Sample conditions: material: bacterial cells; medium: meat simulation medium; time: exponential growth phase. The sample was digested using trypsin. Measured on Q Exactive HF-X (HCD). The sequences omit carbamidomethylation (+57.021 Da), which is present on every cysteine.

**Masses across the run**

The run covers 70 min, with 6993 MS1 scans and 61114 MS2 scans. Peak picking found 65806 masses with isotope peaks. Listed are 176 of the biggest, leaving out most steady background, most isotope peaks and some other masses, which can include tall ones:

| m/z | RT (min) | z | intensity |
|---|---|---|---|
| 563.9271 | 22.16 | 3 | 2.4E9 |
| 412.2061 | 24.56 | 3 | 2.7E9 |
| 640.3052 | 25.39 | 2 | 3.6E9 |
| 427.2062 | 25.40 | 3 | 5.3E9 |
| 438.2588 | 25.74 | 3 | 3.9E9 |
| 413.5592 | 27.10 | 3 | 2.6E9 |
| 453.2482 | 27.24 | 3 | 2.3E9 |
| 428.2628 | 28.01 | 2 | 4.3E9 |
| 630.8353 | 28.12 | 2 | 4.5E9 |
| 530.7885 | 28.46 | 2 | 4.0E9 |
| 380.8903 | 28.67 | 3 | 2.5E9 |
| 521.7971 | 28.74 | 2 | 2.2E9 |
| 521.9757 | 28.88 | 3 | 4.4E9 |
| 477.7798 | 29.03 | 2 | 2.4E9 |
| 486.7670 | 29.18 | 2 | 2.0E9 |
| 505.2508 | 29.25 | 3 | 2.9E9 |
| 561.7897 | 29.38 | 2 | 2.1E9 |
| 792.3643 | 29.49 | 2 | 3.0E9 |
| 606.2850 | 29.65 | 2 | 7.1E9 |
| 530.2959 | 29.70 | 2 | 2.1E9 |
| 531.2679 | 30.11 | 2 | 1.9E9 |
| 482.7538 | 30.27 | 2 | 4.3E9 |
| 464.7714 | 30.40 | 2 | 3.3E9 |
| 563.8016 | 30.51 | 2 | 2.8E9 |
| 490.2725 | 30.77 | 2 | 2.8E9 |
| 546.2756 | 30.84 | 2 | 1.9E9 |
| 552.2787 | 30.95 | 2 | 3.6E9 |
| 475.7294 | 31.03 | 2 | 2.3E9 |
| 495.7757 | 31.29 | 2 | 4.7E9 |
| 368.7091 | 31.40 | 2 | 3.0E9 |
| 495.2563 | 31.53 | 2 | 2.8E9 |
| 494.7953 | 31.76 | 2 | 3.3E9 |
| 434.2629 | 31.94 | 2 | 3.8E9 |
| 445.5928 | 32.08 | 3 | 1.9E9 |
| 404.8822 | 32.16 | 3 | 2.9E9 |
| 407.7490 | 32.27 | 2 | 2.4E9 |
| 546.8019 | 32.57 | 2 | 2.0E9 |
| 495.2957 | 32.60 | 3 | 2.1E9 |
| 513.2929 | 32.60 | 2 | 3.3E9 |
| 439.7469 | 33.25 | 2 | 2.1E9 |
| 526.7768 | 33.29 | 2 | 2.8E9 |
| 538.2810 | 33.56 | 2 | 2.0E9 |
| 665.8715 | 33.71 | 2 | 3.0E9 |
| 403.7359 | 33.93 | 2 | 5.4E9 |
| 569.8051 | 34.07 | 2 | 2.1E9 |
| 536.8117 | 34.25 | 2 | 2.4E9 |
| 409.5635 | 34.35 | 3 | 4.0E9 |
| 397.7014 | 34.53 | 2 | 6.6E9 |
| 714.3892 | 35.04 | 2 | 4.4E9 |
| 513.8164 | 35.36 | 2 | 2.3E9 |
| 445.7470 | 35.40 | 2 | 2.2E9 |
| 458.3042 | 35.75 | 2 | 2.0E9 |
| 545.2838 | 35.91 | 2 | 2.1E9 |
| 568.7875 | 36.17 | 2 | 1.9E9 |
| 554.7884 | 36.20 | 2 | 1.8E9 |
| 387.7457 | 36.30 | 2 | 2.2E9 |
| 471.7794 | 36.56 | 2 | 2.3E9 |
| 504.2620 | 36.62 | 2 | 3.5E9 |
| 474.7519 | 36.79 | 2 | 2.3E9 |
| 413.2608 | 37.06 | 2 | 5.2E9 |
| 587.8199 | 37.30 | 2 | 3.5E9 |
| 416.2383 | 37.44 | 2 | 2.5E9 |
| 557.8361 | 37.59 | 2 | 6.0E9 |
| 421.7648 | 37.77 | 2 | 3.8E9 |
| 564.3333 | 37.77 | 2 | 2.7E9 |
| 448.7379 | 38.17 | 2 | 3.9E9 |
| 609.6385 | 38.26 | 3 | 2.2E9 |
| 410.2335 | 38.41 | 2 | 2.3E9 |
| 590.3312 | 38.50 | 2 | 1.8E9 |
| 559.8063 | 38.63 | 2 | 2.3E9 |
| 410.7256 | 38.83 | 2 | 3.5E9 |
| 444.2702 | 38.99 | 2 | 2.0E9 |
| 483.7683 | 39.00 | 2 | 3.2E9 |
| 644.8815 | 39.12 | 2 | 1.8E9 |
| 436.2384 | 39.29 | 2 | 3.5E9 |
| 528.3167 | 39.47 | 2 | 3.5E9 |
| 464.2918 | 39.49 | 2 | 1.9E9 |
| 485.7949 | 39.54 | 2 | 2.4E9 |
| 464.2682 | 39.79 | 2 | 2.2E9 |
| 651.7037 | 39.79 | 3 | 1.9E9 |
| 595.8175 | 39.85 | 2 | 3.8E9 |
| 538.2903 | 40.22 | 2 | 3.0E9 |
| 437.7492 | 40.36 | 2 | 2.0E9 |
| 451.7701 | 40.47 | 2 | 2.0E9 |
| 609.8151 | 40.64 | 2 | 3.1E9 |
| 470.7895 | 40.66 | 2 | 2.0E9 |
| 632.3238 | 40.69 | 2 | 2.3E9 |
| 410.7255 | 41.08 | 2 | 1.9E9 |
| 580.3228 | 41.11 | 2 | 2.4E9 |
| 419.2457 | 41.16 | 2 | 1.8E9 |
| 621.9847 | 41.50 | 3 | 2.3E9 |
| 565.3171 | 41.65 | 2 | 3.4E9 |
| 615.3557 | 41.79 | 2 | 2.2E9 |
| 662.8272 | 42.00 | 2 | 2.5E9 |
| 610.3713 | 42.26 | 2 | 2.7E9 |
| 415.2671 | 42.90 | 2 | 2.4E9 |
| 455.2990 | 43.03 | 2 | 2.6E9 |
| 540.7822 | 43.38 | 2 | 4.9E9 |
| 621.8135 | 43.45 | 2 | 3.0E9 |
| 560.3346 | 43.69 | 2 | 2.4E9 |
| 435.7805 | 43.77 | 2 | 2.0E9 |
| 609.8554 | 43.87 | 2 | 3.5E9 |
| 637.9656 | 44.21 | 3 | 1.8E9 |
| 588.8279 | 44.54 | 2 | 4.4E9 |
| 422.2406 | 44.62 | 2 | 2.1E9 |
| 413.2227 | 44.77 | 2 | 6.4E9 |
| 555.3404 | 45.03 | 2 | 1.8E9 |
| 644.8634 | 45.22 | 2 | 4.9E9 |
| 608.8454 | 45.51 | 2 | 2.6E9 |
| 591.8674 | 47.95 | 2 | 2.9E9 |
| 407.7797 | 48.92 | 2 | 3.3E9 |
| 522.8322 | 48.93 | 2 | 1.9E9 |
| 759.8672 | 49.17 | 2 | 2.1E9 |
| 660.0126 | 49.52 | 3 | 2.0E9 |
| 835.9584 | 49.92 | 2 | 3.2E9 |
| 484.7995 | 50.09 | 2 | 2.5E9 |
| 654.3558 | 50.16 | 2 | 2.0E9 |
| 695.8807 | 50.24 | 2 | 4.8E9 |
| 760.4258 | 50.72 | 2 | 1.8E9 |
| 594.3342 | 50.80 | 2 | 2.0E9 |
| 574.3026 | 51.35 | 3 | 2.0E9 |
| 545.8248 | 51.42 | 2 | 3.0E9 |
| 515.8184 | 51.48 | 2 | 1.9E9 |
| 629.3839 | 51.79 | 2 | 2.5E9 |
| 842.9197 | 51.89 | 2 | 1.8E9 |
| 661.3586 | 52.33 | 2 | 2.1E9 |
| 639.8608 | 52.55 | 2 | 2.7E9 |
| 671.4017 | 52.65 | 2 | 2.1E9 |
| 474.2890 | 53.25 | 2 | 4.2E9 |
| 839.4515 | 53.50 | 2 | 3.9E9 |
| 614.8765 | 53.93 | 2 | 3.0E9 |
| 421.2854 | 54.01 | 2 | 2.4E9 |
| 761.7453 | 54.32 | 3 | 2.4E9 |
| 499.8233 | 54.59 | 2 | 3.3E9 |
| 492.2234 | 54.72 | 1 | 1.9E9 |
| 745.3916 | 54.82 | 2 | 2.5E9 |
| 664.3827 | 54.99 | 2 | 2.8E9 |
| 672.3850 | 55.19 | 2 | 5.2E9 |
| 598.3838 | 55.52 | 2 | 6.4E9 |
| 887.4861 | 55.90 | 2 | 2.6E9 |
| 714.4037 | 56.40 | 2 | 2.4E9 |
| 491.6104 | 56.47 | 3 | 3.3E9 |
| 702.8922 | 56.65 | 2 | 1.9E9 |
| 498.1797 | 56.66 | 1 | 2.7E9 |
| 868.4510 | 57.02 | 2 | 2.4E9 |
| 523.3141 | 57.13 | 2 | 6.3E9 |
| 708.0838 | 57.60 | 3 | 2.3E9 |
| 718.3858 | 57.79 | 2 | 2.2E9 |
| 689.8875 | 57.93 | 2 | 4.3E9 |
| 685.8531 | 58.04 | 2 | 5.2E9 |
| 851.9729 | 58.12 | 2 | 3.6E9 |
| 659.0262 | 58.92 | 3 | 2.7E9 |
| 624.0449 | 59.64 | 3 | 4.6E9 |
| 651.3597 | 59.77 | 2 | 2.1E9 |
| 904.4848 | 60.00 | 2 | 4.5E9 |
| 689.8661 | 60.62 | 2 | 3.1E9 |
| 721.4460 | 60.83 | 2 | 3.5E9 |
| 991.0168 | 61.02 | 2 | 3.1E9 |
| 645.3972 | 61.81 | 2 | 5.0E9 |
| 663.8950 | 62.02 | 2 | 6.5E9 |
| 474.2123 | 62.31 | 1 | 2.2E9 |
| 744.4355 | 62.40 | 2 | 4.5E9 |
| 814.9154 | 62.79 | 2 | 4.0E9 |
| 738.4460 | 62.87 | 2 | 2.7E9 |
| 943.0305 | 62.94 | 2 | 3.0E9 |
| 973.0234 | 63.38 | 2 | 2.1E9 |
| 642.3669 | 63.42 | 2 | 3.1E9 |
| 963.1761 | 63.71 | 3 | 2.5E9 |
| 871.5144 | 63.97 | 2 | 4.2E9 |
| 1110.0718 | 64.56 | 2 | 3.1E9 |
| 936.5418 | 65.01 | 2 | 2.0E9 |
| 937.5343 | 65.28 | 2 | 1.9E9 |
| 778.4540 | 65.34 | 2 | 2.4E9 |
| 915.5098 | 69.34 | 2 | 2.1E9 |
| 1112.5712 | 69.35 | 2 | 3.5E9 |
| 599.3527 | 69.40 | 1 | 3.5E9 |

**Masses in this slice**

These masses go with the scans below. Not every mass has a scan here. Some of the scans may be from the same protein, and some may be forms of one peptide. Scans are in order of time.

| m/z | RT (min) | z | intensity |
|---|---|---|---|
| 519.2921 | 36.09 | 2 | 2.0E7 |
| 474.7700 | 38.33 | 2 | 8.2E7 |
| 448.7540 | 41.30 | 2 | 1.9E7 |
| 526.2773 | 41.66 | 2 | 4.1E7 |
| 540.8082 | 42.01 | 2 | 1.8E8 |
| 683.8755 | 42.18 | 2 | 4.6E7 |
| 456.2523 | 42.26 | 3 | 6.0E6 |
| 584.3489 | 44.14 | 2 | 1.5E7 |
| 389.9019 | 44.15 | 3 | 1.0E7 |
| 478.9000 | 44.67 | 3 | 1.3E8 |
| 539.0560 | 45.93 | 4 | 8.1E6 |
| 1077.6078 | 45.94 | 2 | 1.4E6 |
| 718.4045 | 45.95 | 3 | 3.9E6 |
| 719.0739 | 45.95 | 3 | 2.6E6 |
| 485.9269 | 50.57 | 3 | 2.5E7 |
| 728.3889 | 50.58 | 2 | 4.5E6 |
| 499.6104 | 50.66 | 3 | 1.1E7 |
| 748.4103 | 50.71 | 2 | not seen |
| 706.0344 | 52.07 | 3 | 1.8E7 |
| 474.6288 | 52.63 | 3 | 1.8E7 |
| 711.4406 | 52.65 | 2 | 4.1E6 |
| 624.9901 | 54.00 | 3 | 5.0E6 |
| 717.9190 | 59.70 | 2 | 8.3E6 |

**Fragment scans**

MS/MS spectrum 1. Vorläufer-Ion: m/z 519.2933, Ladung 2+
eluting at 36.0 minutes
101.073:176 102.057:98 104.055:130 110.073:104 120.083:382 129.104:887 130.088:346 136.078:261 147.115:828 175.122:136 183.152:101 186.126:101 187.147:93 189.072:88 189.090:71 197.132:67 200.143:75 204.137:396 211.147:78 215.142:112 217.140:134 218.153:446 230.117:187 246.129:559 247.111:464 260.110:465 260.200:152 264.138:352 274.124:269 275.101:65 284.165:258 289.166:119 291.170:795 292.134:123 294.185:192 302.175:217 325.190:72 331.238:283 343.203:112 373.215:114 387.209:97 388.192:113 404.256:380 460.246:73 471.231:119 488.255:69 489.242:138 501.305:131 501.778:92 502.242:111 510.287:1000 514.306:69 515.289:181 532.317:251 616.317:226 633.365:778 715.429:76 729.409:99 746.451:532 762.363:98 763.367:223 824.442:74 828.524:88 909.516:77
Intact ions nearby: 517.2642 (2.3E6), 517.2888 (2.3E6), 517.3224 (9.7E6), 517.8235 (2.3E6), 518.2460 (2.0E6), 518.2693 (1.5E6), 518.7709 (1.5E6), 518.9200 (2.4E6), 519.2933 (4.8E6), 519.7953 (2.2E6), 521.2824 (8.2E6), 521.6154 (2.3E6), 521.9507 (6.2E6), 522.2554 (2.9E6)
Rank 1: QYLTQISGK, probability 99%
Labelled peaks:
y1	147.12
y2	204.14
y3	291.17
y4	404.26
y5	532.32
y6	633.37
y7	746.45
y8	909.52
b2	292.13
y1-H2O	129.10
y1-NH3	130.09
y2-H2O	186.13
y5-H2O	514.31
y5-NH3	515.29
b2-H2O	274.12
b3-H2O	387.21
b3-NH3	388.19
b4-H2O	488.26
b4-NH3	489.24
b5-H2O	616.32
b6-H2O	729.41
a1	101.07
a2	264.14
prec-H2O++	510.29
internal LT-CO	187.15
internal LT-H2O	197.13
internal LT	215.14
internal TQ	230.12
internal LTQ-H2O	325.19
internal LTQ	343.20
immonium Y	136.08

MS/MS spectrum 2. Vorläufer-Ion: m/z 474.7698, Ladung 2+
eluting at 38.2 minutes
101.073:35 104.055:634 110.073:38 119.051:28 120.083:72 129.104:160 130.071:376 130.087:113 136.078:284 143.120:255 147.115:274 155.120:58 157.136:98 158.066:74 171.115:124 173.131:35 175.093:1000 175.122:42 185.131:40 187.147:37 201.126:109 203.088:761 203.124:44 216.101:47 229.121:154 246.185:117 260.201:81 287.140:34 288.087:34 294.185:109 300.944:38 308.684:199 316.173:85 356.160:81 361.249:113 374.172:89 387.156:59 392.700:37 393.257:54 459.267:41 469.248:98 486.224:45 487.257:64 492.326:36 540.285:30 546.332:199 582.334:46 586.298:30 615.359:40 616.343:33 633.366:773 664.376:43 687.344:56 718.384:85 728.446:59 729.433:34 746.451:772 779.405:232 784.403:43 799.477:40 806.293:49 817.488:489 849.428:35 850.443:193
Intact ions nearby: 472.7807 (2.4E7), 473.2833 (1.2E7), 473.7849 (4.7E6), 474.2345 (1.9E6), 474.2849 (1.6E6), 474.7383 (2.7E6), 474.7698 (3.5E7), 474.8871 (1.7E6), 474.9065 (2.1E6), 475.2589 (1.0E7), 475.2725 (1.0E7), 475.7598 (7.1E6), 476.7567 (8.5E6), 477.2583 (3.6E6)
Rank 1: MALSANTLK, probability 99%
Labelled peaks:
y1	147.12
y2	260.20
y3	361.25
y5	546.33
y6	633.37
y7	746.45
y8	817.49
b2	203.09
b3	316.17
y1-H2O	129.10
y1-NH3	130.09
y6-H2O	615.36
y6-NH3	616.34
y7-H2O	728.45
y8-H2O	799.48
a2	175.09
internal AL-CO	157.14
internal LS-CO	173.13
internal AL	185.13
internal LS	201.13
internal NT	216.10
internal ANT	287.14
internal SANT	374.17
immonium M	104.06

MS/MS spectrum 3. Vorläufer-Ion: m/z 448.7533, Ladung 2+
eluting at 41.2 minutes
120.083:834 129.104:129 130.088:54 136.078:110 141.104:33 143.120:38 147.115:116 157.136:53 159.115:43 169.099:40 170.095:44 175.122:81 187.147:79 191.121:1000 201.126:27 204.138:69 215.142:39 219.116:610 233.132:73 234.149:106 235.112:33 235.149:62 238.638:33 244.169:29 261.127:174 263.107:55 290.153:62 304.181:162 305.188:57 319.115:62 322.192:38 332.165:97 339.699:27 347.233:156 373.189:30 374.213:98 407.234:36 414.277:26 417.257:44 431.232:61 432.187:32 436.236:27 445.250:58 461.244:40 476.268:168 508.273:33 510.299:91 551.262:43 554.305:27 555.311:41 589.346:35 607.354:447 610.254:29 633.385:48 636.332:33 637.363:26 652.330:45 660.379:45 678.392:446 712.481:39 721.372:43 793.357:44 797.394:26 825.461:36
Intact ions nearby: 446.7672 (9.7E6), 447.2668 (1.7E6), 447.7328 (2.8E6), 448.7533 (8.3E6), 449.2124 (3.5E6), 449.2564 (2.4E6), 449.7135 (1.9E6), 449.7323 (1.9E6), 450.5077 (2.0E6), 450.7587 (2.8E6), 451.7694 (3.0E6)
Rank 1: AFAPYLSK, probability 99%
Labelled peaks:
y1	147.12
y2	234.15
y3	347.23
y4	510.30
y5	607.35
y5++	304.18
y6	678.39
y6++	339.70
y7	825.46
b2	219.12
b3	290.15
y1-H2O	129.10
y1-NH3	130.09
y5-H2O	589.35
y6-H2O	660.38
a2	191.12
internal AP-CO	141.10
internal AP	169.10
internal LS	201.13
internal PY-CO	233.13
internal PY	261.13
internal APY	332.17
internal PYL	374.21
internal APYL	445.25
internal PYLS	461.24
immonium F	120.08
immonium Y	136.08

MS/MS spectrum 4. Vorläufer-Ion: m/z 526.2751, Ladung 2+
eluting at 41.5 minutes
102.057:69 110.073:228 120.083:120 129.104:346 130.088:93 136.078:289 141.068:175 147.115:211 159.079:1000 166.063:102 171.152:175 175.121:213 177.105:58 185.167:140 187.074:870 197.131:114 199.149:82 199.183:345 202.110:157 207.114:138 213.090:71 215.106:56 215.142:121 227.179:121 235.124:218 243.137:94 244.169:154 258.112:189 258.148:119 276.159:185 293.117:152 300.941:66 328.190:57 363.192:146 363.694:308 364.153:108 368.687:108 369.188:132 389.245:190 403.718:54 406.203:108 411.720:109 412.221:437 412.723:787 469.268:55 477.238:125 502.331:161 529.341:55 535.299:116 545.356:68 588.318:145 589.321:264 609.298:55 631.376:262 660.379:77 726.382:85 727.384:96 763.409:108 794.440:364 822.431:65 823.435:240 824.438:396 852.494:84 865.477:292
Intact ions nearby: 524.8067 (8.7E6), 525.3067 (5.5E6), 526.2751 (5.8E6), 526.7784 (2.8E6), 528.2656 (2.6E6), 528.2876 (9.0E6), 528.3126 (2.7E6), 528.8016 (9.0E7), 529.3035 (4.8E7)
Rank 1: DAAYEIIEK, probability 99%
Labelled peaks:
y1	147.12
y2	276.16
y3	389.25
y4	502.33
y5	631.38
y6	794.44
y7	865.48
b2	187.07
b3	258.11
y1-H2O	129.10
y1-NH3	130.09
y2-H2O	258.15
a2	159.08
internal AYE	364.15
internal YEI	406.20
internal AYEI	477.24
immonium E	102.06
immonium Y	136.08

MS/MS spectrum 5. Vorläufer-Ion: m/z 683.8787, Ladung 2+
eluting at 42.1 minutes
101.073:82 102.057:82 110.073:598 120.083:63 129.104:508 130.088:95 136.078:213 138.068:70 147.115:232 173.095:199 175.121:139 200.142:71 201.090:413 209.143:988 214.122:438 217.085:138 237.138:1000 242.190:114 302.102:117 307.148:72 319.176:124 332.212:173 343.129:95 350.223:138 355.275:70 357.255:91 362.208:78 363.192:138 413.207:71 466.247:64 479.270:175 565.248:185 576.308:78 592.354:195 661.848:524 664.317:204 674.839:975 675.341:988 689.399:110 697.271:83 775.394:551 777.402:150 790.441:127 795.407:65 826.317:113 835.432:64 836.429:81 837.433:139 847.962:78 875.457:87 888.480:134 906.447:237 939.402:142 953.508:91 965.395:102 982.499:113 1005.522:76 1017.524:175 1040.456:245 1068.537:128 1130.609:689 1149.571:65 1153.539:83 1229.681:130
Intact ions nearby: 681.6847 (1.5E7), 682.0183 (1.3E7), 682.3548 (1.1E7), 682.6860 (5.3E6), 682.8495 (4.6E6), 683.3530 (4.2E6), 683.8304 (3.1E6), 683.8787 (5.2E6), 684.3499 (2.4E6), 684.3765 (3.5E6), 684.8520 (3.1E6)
Rank 1: HVIEIPLSDSEK, probability 90%
Labelled peaks:
y1	147.12
y3	363.19
y7	775.39
y8	888.48
y9	1017.52
y10	1130.61
y11	1229.68
b2	237.14
b3	350.22
b4	479.27
b5	592.35
y1-H2O	129.10
y1-NH3	130.09
b3-H2O	332.21
a2	209.14
internal SE	217.09
internal PLSD	413.21
immonium E	102.06
immonium H	110.07
Likely co-fragmented peptide: AEVDYTIDVQSK (2+), giving b2 201.09, y3 362.21, y5 576.31, y7 790.44, y8 953.51, y9 1068.54

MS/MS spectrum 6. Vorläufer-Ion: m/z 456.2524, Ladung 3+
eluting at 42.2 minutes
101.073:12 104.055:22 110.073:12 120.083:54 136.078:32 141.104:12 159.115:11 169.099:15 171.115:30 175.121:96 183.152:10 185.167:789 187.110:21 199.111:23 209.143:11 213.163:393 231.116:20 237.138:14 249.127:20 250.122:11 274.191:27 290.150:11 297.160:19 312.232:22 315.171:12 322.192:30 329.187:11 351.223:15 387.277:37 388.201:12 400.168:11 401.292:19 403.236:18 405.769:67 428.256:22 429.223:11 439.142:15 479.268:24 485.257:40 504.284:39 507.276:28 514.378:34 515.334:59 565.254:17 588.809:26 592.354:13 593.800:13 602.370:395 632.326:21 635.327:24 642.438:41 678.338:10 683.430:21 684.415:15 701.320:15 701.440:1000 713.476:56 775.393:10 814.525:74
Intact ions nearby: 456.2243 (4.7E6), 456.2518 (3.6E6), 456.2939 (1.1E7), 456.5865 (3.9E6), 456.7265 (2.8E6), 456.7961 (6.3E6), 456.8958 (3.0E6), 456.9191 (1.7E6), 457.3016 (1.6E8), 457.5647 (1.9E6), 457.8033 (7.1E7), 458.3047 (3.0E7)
Same neutral mass as scan 5, in a different charge state and at about the same time. The peaks in common include that scan's b2, b4, b5 and y7.
Rank 1: HVIEIPLSDSEK, probability 90%
Labelled peaks:
y5	565.25
y6	678.34
y7	775.39
y7++	388.20
b2	237.14
b4	479.27
b5	592.35
a2	209.14
immonium H	110.07
Likely co-fragmented peptide: TPAQIILR (2+), giving y1 175.12, b2 199.11, y3 401.29, y4 514.38, y5 642.44, y6 713.48

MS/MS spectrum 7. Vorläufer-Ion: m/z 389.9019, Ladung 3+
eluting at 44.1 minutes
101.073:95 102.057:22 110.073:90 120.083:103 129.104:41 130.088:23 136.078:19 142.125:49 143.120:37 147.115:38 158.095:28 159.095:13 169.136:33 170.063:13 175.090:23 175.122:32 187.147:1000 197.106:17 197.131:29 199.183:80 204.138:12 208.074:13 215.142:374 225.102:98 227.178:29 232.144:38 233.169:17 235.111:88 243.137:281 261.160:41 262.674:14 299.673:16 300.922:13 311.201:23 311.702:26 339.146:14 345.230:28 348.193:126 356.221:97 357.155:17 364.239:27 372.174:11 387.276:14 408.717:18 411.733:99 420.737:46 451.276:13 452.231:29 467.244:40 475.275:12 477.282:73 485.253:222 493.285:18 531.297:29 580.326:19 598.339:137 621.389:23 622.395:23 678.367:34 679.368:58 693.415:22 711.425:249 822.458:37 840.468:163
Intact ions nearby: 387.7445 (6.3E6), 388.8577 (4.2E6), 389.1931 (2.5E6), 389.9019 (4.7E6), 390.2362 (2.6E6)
Rank 1: TIIELIHSGGK, probability 99%
Labelled peaks:
y1	147.12
y2	204.14
y3	261.16
y4	348.19
y5	485.25
y6	598.34
y6++	299.67
y7	711.43
y8	840.47
y8++	420.74
y9++	477.28
y10+++	356.22
b2	215.14
y1-H2O	129.10
y1-NH3	130.09
y5-H2O	467.24
y6-H2O	580.33
y7-H2O	693.42
y8-H2O	822.46
y8-H2O++	411.73
b2-H2O	197.13
a2	187.15
internal HS-CO	197.11
internal II-CO	199.18
internal HS	225.10
internal II	227.18
internal IE	243.14
internal HSGG	339.15
internal LIH	364.24
internal ELIH	493.29
immonium E	102.06
immonium H	110.07

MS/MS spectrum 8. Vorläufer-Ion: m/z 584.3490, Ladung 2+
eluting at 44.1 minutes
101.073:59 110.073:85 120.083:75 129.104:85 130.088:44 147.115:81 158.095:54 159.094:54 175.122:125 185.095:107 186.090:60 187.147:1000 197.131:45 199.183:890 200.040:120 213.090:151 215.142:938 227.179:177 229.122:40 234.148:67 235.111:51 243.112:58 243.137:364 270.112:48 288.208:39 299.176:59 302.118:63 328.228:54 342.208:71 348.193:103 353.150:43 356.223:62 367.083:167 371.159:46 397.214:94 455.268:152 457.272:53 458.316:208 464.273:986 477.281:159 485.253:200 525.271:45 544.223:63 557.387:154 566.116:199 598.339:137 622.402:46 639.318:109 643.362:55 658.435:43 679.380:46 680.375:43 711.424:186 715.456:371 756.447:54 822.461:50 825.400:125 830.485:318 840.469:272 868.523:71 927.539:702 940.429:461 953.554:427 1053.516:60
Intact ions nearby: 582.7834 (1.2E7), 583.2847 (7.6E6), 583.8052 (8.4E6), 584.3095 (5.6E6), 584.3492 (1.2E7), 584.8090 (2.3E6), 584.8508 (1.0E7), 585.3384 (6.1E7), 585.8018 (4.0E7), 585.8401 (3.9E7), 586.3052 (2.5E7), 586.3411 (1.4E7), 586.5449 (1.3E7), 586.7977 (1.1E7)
Same neutral mass as scan 7, in a different charge state and at about the same time. The peaks in common include scan 7's b2, y1, y4, y5, y6, y7, y8 and y9++.
Rank 1: TIIELIHSGGK, probability 99%
Labelled peaks:
y1	147.12
y4	348.19
y5	485.25
y6	598.34
y7	711.42
y8	840.47
y9	953.55
y9++	477.28
b2	215.14
b3	328.23
b4	457.27
y1-H2O	129.10
y1-NH3	130.09
y8-H2O	822.46
b2-H2O	197.13
a2	187.15
internal IIE	356.22
immonium H	110.07
Likely co-fragmented peptide: LIDWNQYSK (2+), giving b2 227.18, y2 234.15, b3 342.21, y3 397.21, y4 525.27, y5 639.32, y6 825.40, y7 940.43, y8 1053.52

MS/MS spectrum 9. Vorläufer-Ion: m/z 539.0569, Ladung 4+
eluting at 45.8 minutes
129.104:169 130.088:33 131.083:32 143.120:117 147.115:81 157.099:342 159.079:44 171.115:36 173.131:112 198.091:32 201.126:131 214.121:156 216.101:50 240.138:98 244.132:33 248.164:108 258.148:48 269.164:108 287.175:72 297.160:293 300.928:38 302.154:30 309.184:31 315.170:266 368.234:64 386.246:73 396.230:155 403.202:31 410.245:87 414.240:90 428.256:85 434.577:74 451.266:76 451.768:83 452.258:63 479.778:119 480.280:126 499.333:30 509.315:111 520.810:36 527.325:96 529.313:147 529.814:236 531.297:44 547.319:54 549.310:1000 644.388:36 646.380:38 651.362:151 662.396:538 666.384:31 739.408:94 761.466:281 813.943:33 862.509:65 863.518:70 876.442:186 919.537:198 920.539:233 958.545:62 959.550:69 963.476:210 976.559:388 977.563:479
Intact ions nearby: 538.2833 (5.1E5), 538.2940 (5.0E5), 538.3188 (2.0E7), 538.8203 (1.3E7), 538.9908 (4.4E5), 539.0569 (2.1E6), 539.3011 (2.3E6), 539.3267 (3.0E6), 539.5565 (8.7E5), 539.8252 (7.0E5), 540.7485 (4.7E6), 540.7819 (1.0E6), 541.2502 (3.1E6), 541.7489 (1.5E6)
Rank 1: GIDKLPDIPEKEQISEITK, probability 90%
Labelled peaks:
y1	147.12
y2	248.16
y11++	651.36
y11+++	434.58
y14++	813.94
b2	171.12
b4	414.24
b5	527.33
b7	739.41
y1-H2O	129.10
y1-NH3	130.09
b4-H2O	396.23
b5-H2O	509.32
a2	143.12
a3	258.15
a4	386.25
a5	499.33
Likely co-fragmented peptide: VGGTVLPGFTK (2+), giving b2 157.10, b3 214.12, b4 315.17, y4 452.26, y5 549.31, y6 662.40, y7 761.47, y8 862.51, y9 919.54, y10 976.56

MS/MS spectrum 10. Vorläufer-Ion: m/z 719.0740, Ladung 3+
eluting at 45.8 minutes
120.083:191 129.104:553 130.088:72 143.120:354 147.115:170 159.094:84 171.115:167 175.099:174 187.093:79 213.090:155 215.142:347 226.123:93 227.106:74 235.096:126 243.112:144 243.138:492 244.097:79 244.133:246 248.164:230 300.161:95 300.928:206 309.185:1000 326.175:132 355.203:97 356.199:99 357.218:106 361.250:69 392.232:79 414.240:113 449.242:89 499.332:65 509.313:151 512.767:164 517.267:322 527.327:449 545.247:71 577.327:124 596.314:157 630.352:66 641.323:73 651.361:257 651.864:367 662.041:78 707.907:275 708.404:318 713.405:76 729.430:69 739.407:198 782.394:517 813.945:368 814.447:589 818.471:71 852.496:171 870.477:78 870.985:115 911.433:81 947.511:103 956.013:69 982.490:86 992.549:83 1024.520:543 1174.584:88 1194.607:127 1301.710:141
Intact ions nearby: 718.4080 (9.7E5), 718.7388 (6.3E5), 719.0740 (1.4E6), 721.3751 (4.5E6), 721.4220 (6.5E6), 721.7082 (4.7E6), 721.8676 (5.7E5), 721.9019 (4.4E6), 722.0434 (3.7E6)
Rank 1: GIDKLPDIPEKEQISEITK picked at isotope +2, probability 99%
Labelled peaks:
y1	147.12
y2	248.16
y3	361.25
y5	577.33
y7	818.47
y8	947.51
y11	1301.71
y11++	651.36
y12++	707.91
y14++	813.95
y15++	870.48
b2	171.12
b4	414.24
b5	527.33
b7	739.41
b8	852.50
y1-H2O	129.10
y1-NH3	130.09
b5-H2O	509.31
a2	143.12
a5	499.33
internal LPD	326.18
internal PEK	355.20
internal IDK	357.22
y11++ isotope	651.86
y12++ isotope	708.40
y14++ isotope	814.45
y15++ isotope	870.99

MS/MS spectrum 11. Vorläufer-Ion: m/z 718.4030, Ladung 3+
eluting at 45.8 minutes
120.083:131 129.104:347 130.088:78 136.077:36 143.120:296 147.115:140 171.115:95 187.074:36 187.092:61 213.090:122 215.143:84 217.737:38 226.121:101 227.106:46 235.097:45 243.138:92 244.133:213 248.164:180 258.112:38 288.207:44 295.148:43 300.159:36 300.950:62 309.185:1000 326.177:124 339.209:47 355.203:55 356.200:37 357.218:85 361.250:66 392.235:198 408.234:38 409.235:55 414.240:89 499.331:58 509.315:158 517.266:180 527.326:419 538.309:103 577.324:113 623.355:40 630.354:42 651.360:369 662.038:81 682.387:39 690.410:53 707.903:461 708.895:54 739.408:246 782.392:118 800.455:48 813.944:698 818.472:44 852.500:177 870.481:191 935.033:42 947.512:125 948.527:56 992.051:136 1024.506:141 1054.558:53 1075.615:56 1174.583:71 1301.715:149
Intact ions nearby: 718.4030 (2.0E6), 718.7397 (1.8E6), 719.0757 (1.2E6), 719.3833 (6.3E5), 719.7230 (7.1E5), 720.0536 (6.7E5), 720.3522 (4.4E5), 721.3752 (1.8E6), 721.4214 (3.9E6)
Same neutral mass as scan 9, in a different charge state and at about the same time. Recurring here: that scan's b2, b4, b5, b7, y1, y2, y11++ and y14++.
Rank 1: GIDKLPDIPEKEQISEITK, probability 99%
Labelled peaks:
y1	147.12
y2	248.16
y3	361.25
y5	577.32
y6	690.41
y7	818.47
y8	947.51
y9	1075.62
y9++	538.31
y11	1301.72
y11++	651.36
y12++	707.90
y14++	813.94
y15++	870.48
y16+++	623.36
y17++	992.05
b2	171.12
b4	414.24
b5	527.33
b7	739.41
b8	852.50
y1-H2O	129.10
y1-NH3	130.09
y7-H2O	800.46
b5-H2O	509.32
a2	143.12
a5	499.33
internal PD	213.09
internal IT	215.14
internal PE	227.11
internal EI	243.14
internal DK	244.13
internal EQ	258.11
internal LPD	326.18
internal PEK	355.20
internal IDK	357.22

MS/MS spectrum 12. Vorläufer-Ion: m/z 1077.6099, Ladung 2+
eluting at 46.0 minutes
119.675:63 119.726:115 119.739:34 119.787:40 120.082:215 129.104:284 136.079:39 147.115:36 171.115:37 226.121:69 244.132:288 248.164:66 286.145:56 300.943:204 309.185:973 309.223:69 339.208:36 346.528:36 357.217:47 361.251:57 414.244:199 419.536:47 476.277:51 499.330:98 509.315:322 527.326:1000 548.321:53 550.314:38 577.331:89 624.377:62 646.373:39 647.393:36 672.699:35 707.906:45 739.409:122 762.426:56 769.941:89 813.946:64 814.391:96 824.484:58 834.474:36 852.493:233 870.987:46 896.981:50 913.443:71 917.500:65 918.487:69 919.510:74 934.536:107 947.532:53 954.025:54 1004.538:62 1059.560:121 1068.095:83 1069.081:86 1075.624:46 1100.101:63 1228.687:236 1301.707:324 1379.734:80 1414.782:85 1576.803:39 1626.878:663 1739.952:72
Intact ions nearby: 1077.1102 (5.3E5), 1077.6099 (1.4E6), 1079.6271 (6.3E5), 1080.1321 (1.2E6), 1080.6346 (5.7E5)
Rank 1: GIDKLPDIPEKEQISEITK picked at isotope +1, probability 99%
Labelled peaks:
y1	147.12
y2	248.16
y3	361.25
y5	577.33
y9	1075.62
y11	1301.71
y12	1414.78
y12++	707.91
y14	1626.88
y14++	813.95
y15	1739.95
y16++	934.54
b2	171.12
b3	286.15
b4	414.24
b5	527.33
b6	624.38
b7	739.41
b8	852.49
b16++	896.98
y1-H2O	129.10
b5-H2O	509.32
b8-H2O	834.47
a5	499.33
prec-H2O++	1068.10
internal DK	244.13
internal IDK	357.22

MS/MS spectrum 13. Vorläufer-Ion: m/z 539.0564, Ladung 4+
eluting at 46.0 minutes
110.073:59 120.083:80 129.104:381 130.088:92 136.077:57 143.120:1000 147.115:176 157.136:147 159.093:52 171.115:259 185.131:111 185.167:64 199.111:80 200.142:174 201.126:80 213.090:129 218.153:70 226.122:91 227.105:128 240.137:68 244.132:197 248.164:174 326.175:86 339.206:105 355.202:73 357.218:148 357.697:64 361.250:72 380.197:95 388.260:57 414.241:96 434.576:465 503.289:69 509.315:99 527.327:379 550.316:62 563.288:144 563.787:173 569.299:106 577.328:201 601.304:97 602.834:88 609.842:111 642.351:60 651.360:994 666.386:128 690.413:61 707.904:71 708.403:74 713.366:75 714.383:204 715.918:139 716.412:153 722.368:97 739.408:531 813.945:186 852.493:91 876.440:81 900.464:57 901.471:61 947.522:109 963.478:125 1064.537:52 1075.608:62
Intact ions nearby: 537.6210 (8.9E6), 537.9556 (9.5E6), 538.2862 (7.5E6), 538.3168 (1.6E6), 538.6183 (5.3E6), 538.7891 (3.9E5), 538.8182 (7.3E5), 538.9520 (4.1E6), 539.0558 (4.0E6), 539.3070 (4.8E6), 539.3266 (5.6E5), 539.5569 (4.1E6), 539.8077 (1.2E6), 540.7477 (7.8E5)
Same precursor as scan 9 and at about the same time. Shared peaks include scan 9's b4, b5, b7, y1, y2, y11++, y11+++ and y14++.
Rank 1: GIDKLPDIPEKEQISEITK, probability 99%
Labelled peaks:
y1	147.12
y2	248.16
y3	361.25
y5	577.33
y6	690.41
y8	947.52
y9	1075.61
y10++	602.83
y11++	651.36
y11+++	434.58
y12++	707.90
y14++	813.95
b2	171.12
b4	414.24
b5	527.33
b7	739.41
b8	852.49
y1-H2O	129.10
y1-NH3	130.09
y11-H2O++	642.35
b4-NH3++	199.11
b5-H2O	509.32
a2	143.12
internal IS	201.13
internal PD	213.09
internal PE	227.11
internal DK	244.13
internal LPD	326.18
internal PEK	355.20
internal IDK	357.22
y12++ isotope	708.40

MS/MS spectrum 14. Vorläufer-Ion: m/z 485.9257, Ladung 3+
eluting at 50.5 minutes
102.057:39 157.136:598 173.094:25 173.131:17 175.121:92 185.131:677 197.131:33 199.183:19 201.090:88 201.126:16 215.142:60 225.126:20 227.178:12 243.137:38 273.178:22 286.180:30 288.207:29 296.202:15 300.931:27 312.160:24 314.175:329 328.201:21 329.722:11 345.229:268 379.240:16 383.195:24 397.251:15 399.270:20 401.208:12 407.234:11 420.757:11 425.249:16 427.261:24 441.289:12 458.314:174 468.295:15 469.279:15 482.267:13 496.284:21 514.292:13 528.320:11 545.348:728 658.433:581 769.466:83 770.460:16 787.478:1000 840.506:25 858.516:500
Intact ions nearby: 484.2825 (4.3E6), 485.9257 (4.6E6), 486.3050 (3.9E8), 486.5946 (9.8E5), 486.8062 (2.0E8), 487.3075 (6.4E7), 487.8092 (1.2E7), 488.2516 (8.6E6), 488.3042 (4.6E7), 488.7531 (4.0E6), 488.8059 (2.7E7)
Rank 1: ILMGELDQMHLR, probability 85%
Labelled peaks:
y1	175.12
y2	288.21
b2	227.18
a2	199.18

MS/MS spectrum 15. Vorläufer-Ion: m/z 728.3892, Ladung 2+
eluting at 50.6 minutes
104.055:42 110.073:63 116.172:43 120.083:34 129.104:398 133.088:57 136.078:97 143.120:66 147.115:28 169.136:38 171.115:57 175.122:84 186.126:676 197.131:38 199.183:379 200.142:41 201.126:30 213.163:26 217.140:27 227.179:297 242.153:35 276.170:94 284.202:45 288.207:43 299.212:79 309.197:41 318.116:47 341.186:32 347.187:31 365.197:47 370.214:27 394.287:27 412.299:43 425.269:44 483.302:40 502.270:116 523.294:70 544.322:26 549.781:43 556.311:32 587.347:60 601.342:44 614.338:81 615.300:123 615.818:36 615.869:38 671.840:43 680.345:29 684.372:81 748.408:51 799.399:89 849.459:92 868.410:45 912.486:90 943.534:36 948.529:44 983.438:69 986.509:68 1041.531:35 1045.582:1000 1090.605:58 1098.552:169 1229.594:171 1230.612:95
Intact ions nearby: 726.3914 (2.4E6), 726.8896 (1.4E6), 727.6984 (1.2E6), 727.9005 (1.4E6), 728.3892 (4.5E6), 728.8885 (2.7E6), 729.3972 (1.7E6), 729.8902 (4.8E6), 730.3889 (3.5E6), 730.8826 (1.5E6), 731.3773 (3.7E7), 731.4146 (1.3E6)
Same neutral mass as scan 14, at another charge and at about the same time. The peaks in common include scan 14's b2, y1 and y2.
Rank 1: ILMGELDQMHLR, probability 99%
Labelled peaks:
y1	175.12
y2	288.21
y3	425.27
y4	556.31
y5	684.37
y6	799.40
y7	912.49
y8	1041.53
y9	1098.55
y9++	549.78
y10	1229.59
y10++	615.30
y11++	671.84
b2	227.18
a2	199.18
internal MGE	318.12
immonium M	104.06
immonium H	110.07

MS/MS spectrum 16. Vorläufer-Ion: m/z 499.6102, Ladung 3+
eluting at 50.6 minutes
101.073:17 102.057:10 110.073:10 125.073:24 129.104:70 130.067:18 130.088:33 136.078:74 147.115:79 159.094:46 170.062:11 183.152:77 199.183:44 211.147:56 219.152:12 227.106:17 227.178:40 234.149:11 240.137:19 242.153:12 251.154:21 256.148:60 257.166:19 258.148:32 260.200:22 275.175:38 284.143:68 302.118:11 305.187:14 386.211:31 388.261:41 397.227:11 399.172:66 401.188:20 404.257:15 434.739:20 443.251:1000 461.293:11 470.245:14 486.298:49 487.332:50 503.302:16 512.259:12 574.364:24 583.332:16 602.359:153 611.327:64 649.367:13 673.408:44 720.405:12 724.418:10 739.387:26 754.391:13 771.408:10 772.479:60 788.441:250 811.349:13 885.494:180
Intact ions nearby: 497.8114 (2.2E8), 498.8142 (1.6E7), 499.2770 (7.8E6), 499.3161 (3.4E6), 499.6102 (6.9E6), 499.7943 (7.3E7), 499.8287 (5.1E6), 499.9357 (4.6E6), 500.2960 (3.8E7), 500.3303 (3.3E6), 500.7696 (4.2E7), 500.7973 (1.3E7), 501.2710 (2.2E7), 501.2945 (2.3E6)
Rank 1: IHPLWEAYPELK picked at isotope +1, probability 90%
Labelled peaks:
y1	147.12
y2	260.20
y4	486.30
y5	649.37
y6	720.41
b2	251.15
b4	461.29
y1-H2O	129.10
y1-NH3	130.09
immonium E	102.06
immonium H	110.07
immonium Y	136.08
immonium W	159.09

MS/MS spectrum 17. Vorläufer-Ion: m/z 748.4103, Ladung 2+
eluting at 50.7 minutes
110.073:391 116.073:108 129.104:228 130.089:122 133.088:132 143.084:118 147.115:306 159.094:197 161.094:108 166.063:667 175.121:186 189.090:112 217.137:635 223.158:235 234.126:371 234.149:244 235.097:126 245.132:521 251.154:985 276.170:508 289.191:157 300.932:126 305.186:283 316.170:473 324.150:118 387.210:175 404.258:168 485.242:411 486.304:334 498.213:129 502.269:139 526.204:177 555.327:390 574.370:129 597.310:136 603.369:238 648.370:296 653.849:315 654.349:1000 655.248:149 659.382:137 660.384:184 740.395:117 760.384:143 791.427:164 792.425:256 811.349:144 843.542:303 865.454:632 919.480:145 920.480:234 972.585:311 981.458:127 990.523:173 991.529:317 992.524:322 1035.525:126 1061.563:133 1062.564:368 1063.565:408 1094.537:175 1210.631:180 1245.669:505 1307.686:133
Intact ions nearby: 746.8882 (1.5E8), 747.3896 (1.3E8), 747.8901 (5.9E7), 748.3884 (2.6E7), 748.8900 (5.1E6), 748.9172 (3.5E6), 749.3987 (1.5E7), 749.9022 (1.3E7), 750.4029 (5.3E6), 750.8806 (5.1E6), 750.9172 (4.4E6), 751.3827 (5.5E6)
Rank 1: no reliable match

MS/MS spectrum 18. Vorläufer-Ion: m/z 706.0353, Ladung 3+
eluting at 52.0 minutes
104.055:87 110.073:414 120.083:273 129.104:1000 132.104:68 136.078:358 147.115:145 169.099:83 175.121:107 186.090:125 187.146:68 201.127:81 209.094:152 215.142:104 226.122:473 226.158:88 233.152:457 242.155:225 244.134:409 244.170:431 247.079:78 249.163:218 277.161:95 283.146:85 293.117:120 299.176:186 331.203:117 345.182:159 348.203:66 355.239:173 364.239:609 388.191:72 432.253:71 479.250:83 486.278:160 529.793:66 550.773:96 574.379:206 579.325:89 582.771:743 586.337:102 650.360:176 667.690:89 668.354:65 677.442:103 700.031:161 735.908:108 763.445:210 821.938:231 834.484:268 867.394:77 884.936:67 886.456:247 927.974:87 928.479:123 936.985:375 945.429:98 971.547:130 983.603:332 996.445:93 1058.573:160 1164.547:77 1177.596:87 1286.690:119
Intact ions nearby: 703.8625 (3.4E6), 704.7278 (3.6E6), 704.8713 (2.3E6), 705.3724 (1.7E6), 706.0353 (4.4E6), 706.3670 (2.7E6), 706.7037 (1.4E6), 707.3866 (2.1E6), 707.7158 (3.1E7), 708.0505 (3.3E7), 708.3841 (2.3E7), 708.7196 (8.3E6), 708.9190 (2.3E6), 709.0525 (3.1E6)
Rank 1: DKTEGDAIDLSHALAFTSPK, probability 99%
Labelled peaks:
y1	147.12
y2	244.17
y3	331.20
y4	432.25
y5	579.33
y6	650.36
y7	763.45
y8	834.48
y9	971.55
y9++	486.28
y10	1058.57
y10++	529.79
y11++	586.34
y12	1286.69
y14++	735.91
y16++	821.94
y17++	886.46
y18++	936.99
y19+++	667.69
b2	244.13
b3	345.18
b9	945.43
y1-H2O	129.10
y2-H2O	226.16
y18-H2O++	927.97
y18-NH3++	928.48
b2-H2O	226.12
b17-NH3++	884.94
prec-H2O+++	700.03
internal LS	201.13
immonium H	110.07
immonium F	120.08

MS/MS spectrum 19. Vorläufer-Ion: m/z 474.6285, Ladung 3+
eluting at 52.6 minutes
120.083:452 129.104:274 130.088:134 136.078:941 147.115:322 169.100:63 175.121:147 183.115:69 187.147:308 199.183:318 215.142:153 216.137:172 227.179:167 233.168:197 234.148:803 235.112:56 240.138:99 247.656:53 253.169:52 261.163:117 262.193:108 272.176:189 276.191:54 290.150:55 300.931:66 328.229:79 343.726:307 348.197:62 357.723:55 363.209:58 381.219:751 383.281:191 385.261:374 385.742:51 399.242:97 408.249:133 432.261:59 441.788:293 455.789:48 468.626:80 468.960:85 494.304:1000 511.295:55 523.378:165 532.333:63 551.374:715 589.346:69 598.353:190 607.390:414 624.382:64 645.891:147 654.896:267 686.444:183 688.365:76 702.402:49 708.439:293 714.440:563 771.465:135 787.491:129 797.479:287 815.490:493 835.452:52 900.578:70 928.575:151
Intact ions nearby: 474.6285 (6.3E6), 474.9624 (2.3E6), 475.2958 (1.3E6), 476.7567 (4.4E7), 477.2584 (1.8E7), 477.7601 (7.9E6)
Rank 1: LLRPAYTILFSK, probability 99%
Labelled peaks:
y1	147.12
y2	234.15
y3	381.22
y4	494.30
y4++	247.66
y5	607.39
y6	708.44
y10++	598.35
y11++	654.90
b2	227.18
b3	383.28
b5	551.37
b5++	276.19
b6	714.44
b6++	357.72
b7	815.49
b7++	408.25
b8	928.58
y1-H2O	129.10
y1-NH3	130.09
y2-H2O	216.14
y3-H2O	363.21
y9-H2O++	511.30
y10-H2O++	589.35
y11-H2O++	645.89
b7-H2O	797.48
b7-H2O++	399.24
b8-H2O++	455.79
a2	199.18
a5	523.38
a6	686.44
a7	787.49
a8	900.58
prec-H2O+++	468.63
internal PA	169.10
internal TI-CO	187.15
internal TI	215.14
internal LF-CO	233.17
internal AY	235.11
internal LF	261.16
internal TIL	328.23
internal LFS	348.20
immonium F	120.08
immonium Y	136.08
prec-H2O+++ isotope	468.96

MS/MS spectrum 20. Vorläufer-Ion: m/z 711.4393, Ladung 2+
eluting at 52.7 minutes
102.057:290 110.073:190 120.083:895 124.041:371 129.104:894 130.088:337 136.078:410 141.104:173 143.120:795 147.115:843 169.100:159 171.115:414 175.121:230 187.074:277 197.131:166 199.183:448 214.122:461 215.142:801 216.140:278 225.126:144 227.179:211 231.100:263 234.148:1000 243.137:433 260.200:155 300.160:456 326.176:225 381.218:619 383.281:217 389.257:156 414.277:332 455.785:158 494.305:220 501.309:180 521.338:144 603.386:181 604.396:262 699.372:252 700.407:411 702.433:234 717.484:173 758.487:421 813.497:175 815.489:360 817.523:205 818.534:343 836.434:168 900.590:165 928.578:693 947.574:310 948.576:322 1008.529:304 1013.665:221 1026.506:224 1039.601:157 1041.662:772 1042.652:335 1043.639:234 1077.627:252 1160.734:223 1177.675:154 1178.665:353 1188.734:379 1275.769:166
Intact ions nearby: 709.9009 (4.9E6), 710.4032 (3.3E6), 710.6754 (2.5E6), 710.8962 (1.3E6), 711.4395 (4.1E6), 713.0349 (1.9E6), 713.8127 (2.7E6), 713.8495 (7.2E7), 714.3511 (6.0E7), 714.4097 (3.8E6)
The same neutral mass as scan 19, in a different charge state and at about the same time. Shared peaks include scan 19's b2, b3, b7, b8, y1, y2, y3 and y4.
Rank 1: LLRPAYTILFSK, probability 99%
Labelled peaks:
y1	147.12
y2	234.15
y3	381.22
y4	494.31
y9	1039.60
b2	227.18
b3	383.28
b7	815.49
b8	928.58
b9	1041.66
b9++	521.34
b10	1188.73
b11	1275.77
y1-H2O	129.10
y1-NH3	130.09
y2-H2O	216.14
y10-NH3	1178.67
b8-H2O++	455.79
a2	199.18
a9	1013.67
a10	1160.73
prec-H2O++	702.43
immonium F	120.08
immonium Y	136.08

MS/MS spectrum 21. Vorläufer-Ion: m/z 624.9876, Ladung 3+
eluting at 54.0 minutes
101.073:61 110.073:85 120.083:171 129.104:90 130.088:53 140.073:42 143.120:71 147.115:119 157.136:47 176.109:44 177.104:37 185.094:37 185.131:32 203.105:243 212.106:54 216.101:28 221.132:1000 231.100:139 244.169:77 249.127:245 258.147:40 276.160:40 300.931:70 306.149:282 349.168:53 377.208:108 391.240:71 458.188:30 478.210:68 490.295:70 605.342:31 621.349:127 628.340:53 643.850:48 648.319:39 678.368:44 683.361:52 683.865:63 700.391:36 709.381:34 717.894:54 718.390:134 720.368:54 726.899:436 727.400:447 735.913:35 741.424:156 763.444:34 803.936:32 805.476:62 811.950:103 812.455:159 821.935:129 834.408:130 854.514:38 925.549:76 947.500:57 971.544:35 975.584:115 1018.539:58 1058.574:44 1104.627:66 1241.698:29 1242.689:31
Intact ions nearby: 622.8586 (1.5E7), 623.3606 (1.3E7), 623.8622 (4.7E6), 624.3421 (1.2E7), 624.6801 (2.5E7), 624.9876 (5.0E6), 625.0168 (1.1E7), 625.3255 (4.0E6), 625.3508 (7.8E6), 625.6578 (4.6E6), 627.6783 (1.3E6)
Relative to scan 18, this peptide measures about 243.14 Da lighter. Shared peaks include that scan's y1, y2, y7, y9, y10, y14++ and y16++.
Rank 1: TEGDAIDLSHALAFTSPK, probability 90%
Labelled peaks:
y1	147.12
y2	244.17
y7	763.44
y9	971.54
y10	1058.57
y12++	643.85
y13++	700.39
y14++	735.91
y16++	821.94
b2	231.10
y1-H2O	129.10
y1-NH3	130.09
y14-H2O++	726.90
y14-NH3++	727.40
a2	203.11
immonium H	110.07
immonium F	120.08
Likely co-fragmented peptide: TFGIPNHEGLTTLLTEK (3+), giving b2 249.13, y2 276.16, b3 306.15, y3 377.21, y4 490.30, y7 805.48, y9 975.58, y10 1104.63

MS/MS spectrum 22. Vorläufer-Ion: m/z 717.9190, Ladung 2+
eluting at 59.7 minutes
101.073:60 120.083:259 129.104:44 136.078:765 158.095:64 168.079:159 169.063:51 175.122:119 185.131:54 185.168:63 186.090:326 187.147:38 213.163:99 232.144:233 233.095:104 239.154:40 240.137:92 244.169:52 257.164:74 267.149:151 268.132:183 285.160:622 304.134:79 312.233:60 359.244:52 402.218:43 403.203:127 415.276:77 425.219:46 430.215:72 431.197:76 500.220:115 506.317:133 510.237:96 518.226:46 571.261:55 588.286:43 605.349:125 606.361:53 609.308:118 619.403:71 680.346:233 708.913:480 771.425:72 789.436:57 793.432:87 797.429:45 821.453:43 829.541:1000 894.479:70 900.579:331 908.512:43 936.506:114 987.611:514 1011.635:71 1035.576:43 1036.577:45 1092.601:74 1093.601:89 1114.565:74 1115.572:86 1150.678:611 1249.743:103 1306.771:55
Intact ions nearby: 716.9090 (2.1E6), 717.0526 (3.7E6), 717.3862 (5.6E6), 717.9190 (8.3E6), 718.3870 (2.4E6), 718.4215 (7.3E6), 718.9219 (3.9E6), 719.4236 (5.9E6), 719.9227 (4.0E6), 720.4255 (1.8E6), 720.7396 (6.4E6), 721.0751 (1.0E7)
Rank 1: QGVYSAPLIFALR, probability 50%; or QGVYSAPLIFAIR, probability 50%
The I/L forms fit the peaks equally well.
Labelled peaks for the leading candidate:
y1	175.12
y3	359.24
y4	506.32
y5	619.40
y7	829.54
y7++	415.28
y8	900.58
y9	987.61
y10	1150.68
y11	1249.74
y12	1306.77
b2	186.09
b3	285.16
b2-H2O	168.08
b2-NH3	169.06
b3-H2O	267.15
b3-NH3	268.13
b4-H2O	430.22
b4-NH3	431.20
b6-H2O	588.29
a1	101.07
a2	158.10
a3	257.16
prec-H2O++	708.91
internal AL	185.13
immonium F	120.08
immonium Y	136.08

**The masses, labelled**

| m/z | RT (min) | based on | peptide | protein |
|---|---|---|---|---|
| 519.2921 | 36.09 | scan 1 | QYLTQISGK | Polyprenyl synthetase family protein (A0AAW8RA12) |
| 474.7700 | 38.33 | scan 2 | MALSANTLK | ldh |
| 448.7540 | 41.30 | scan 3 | AFAPYLSK | Polyprenyl synthetase family protein (A0AAW8RA12) |
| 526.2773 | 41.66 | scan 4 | DAAYEIIEK | ldh |
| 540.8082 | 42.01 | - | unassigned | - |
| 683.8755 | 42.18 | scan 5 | HVIEIPLSDSEK | ldh |
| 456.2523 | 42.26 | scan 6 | HVIEIPLSDSEK | ldh |
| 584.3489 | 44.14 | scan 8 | TIIELIHSGGK | Polyprenyl synthetase family protein (A0AAW8RA12) |
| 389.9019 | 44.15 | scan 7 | TIIELIHSGGK | Polyprenyl synthetase family protein (A0AAW8RA12) |
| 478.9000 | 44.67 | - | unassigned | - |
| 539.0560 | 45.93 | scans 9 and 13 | GIDKLPDIPEKEQISEITK | Polyprenyl synthetase family protein (A0AAW8RA12) |
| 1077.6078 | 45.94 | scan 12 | GIDKLPDIPEKEQISEITK picked at isotope +1 | Polyprenyl synthetase family protein (A0AAW8RA12) |
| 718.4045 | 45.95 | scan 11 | GIDKLPDIPEKEQISEITK | Polyprenyl synthetase family protein (A0AAW8RA12) |
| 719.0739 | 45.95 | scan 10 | GIDKLPDIPEKEQISEITK picked at isotope +2 | Polyprenyl synthetase family protein (A0AAW8RA12) |
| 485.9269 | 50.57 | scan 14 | ILMGELDQMHLR | Polyprenyl synthetase family protein (A0AAW8RA12) |
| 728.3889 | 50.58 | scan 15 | ILMGELDQMHLR | Polyprenyl synthetase family protein (A0AAW8RA12) |
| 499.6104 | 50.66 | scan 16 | IHPLWEAYPELK picked at isotope +1 | Polyprenyl synthetase family protein (A0AAW8RA12) |
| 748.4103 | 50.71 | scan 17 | unassigned | - |
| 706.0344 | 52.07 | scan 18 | DKTEGDAIDLSHALAFTSPK | ldh |
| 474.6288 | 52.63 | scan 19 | LLRPAYTILFSK | Polyprenyl synthetase family protein (A0AAW8RA12) |
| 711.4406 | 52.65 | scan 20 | LLRPAYTILFSK | Polyprenyl synthetase family protein (A0AAW8RA12) |
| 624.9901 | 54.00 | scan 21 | TEGDAIDLSHALAFTSPK | ldh |
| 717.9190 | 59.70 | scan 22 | QGVYSAPLIFALR (I or L uncertain) | Polyprenyl synthetase family protein (A0AAW8RA12) |

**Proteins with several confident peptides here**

- Scans 1, 3, 7, 8, 9, 10, 11, 12, 13, 14, 15, 16, 19, 20 and 22: 8 peptides of Polyprenyl synthetase family protein (MX635_08770, A0AAW8RA12). These scans cover residues 3-14, 38-60, 147-158, 167-175, 238-250, 255-262 and 301-319 of its 326 residues.
- Scans 2, 4, 5, 6, 18 and 21: 5 peptides of L-lactate dehydrogenase (ldh, A0AAW8RA11). These scans cover residues 45-64, 223-231, 288-299 and 302-310 of its 322 residues.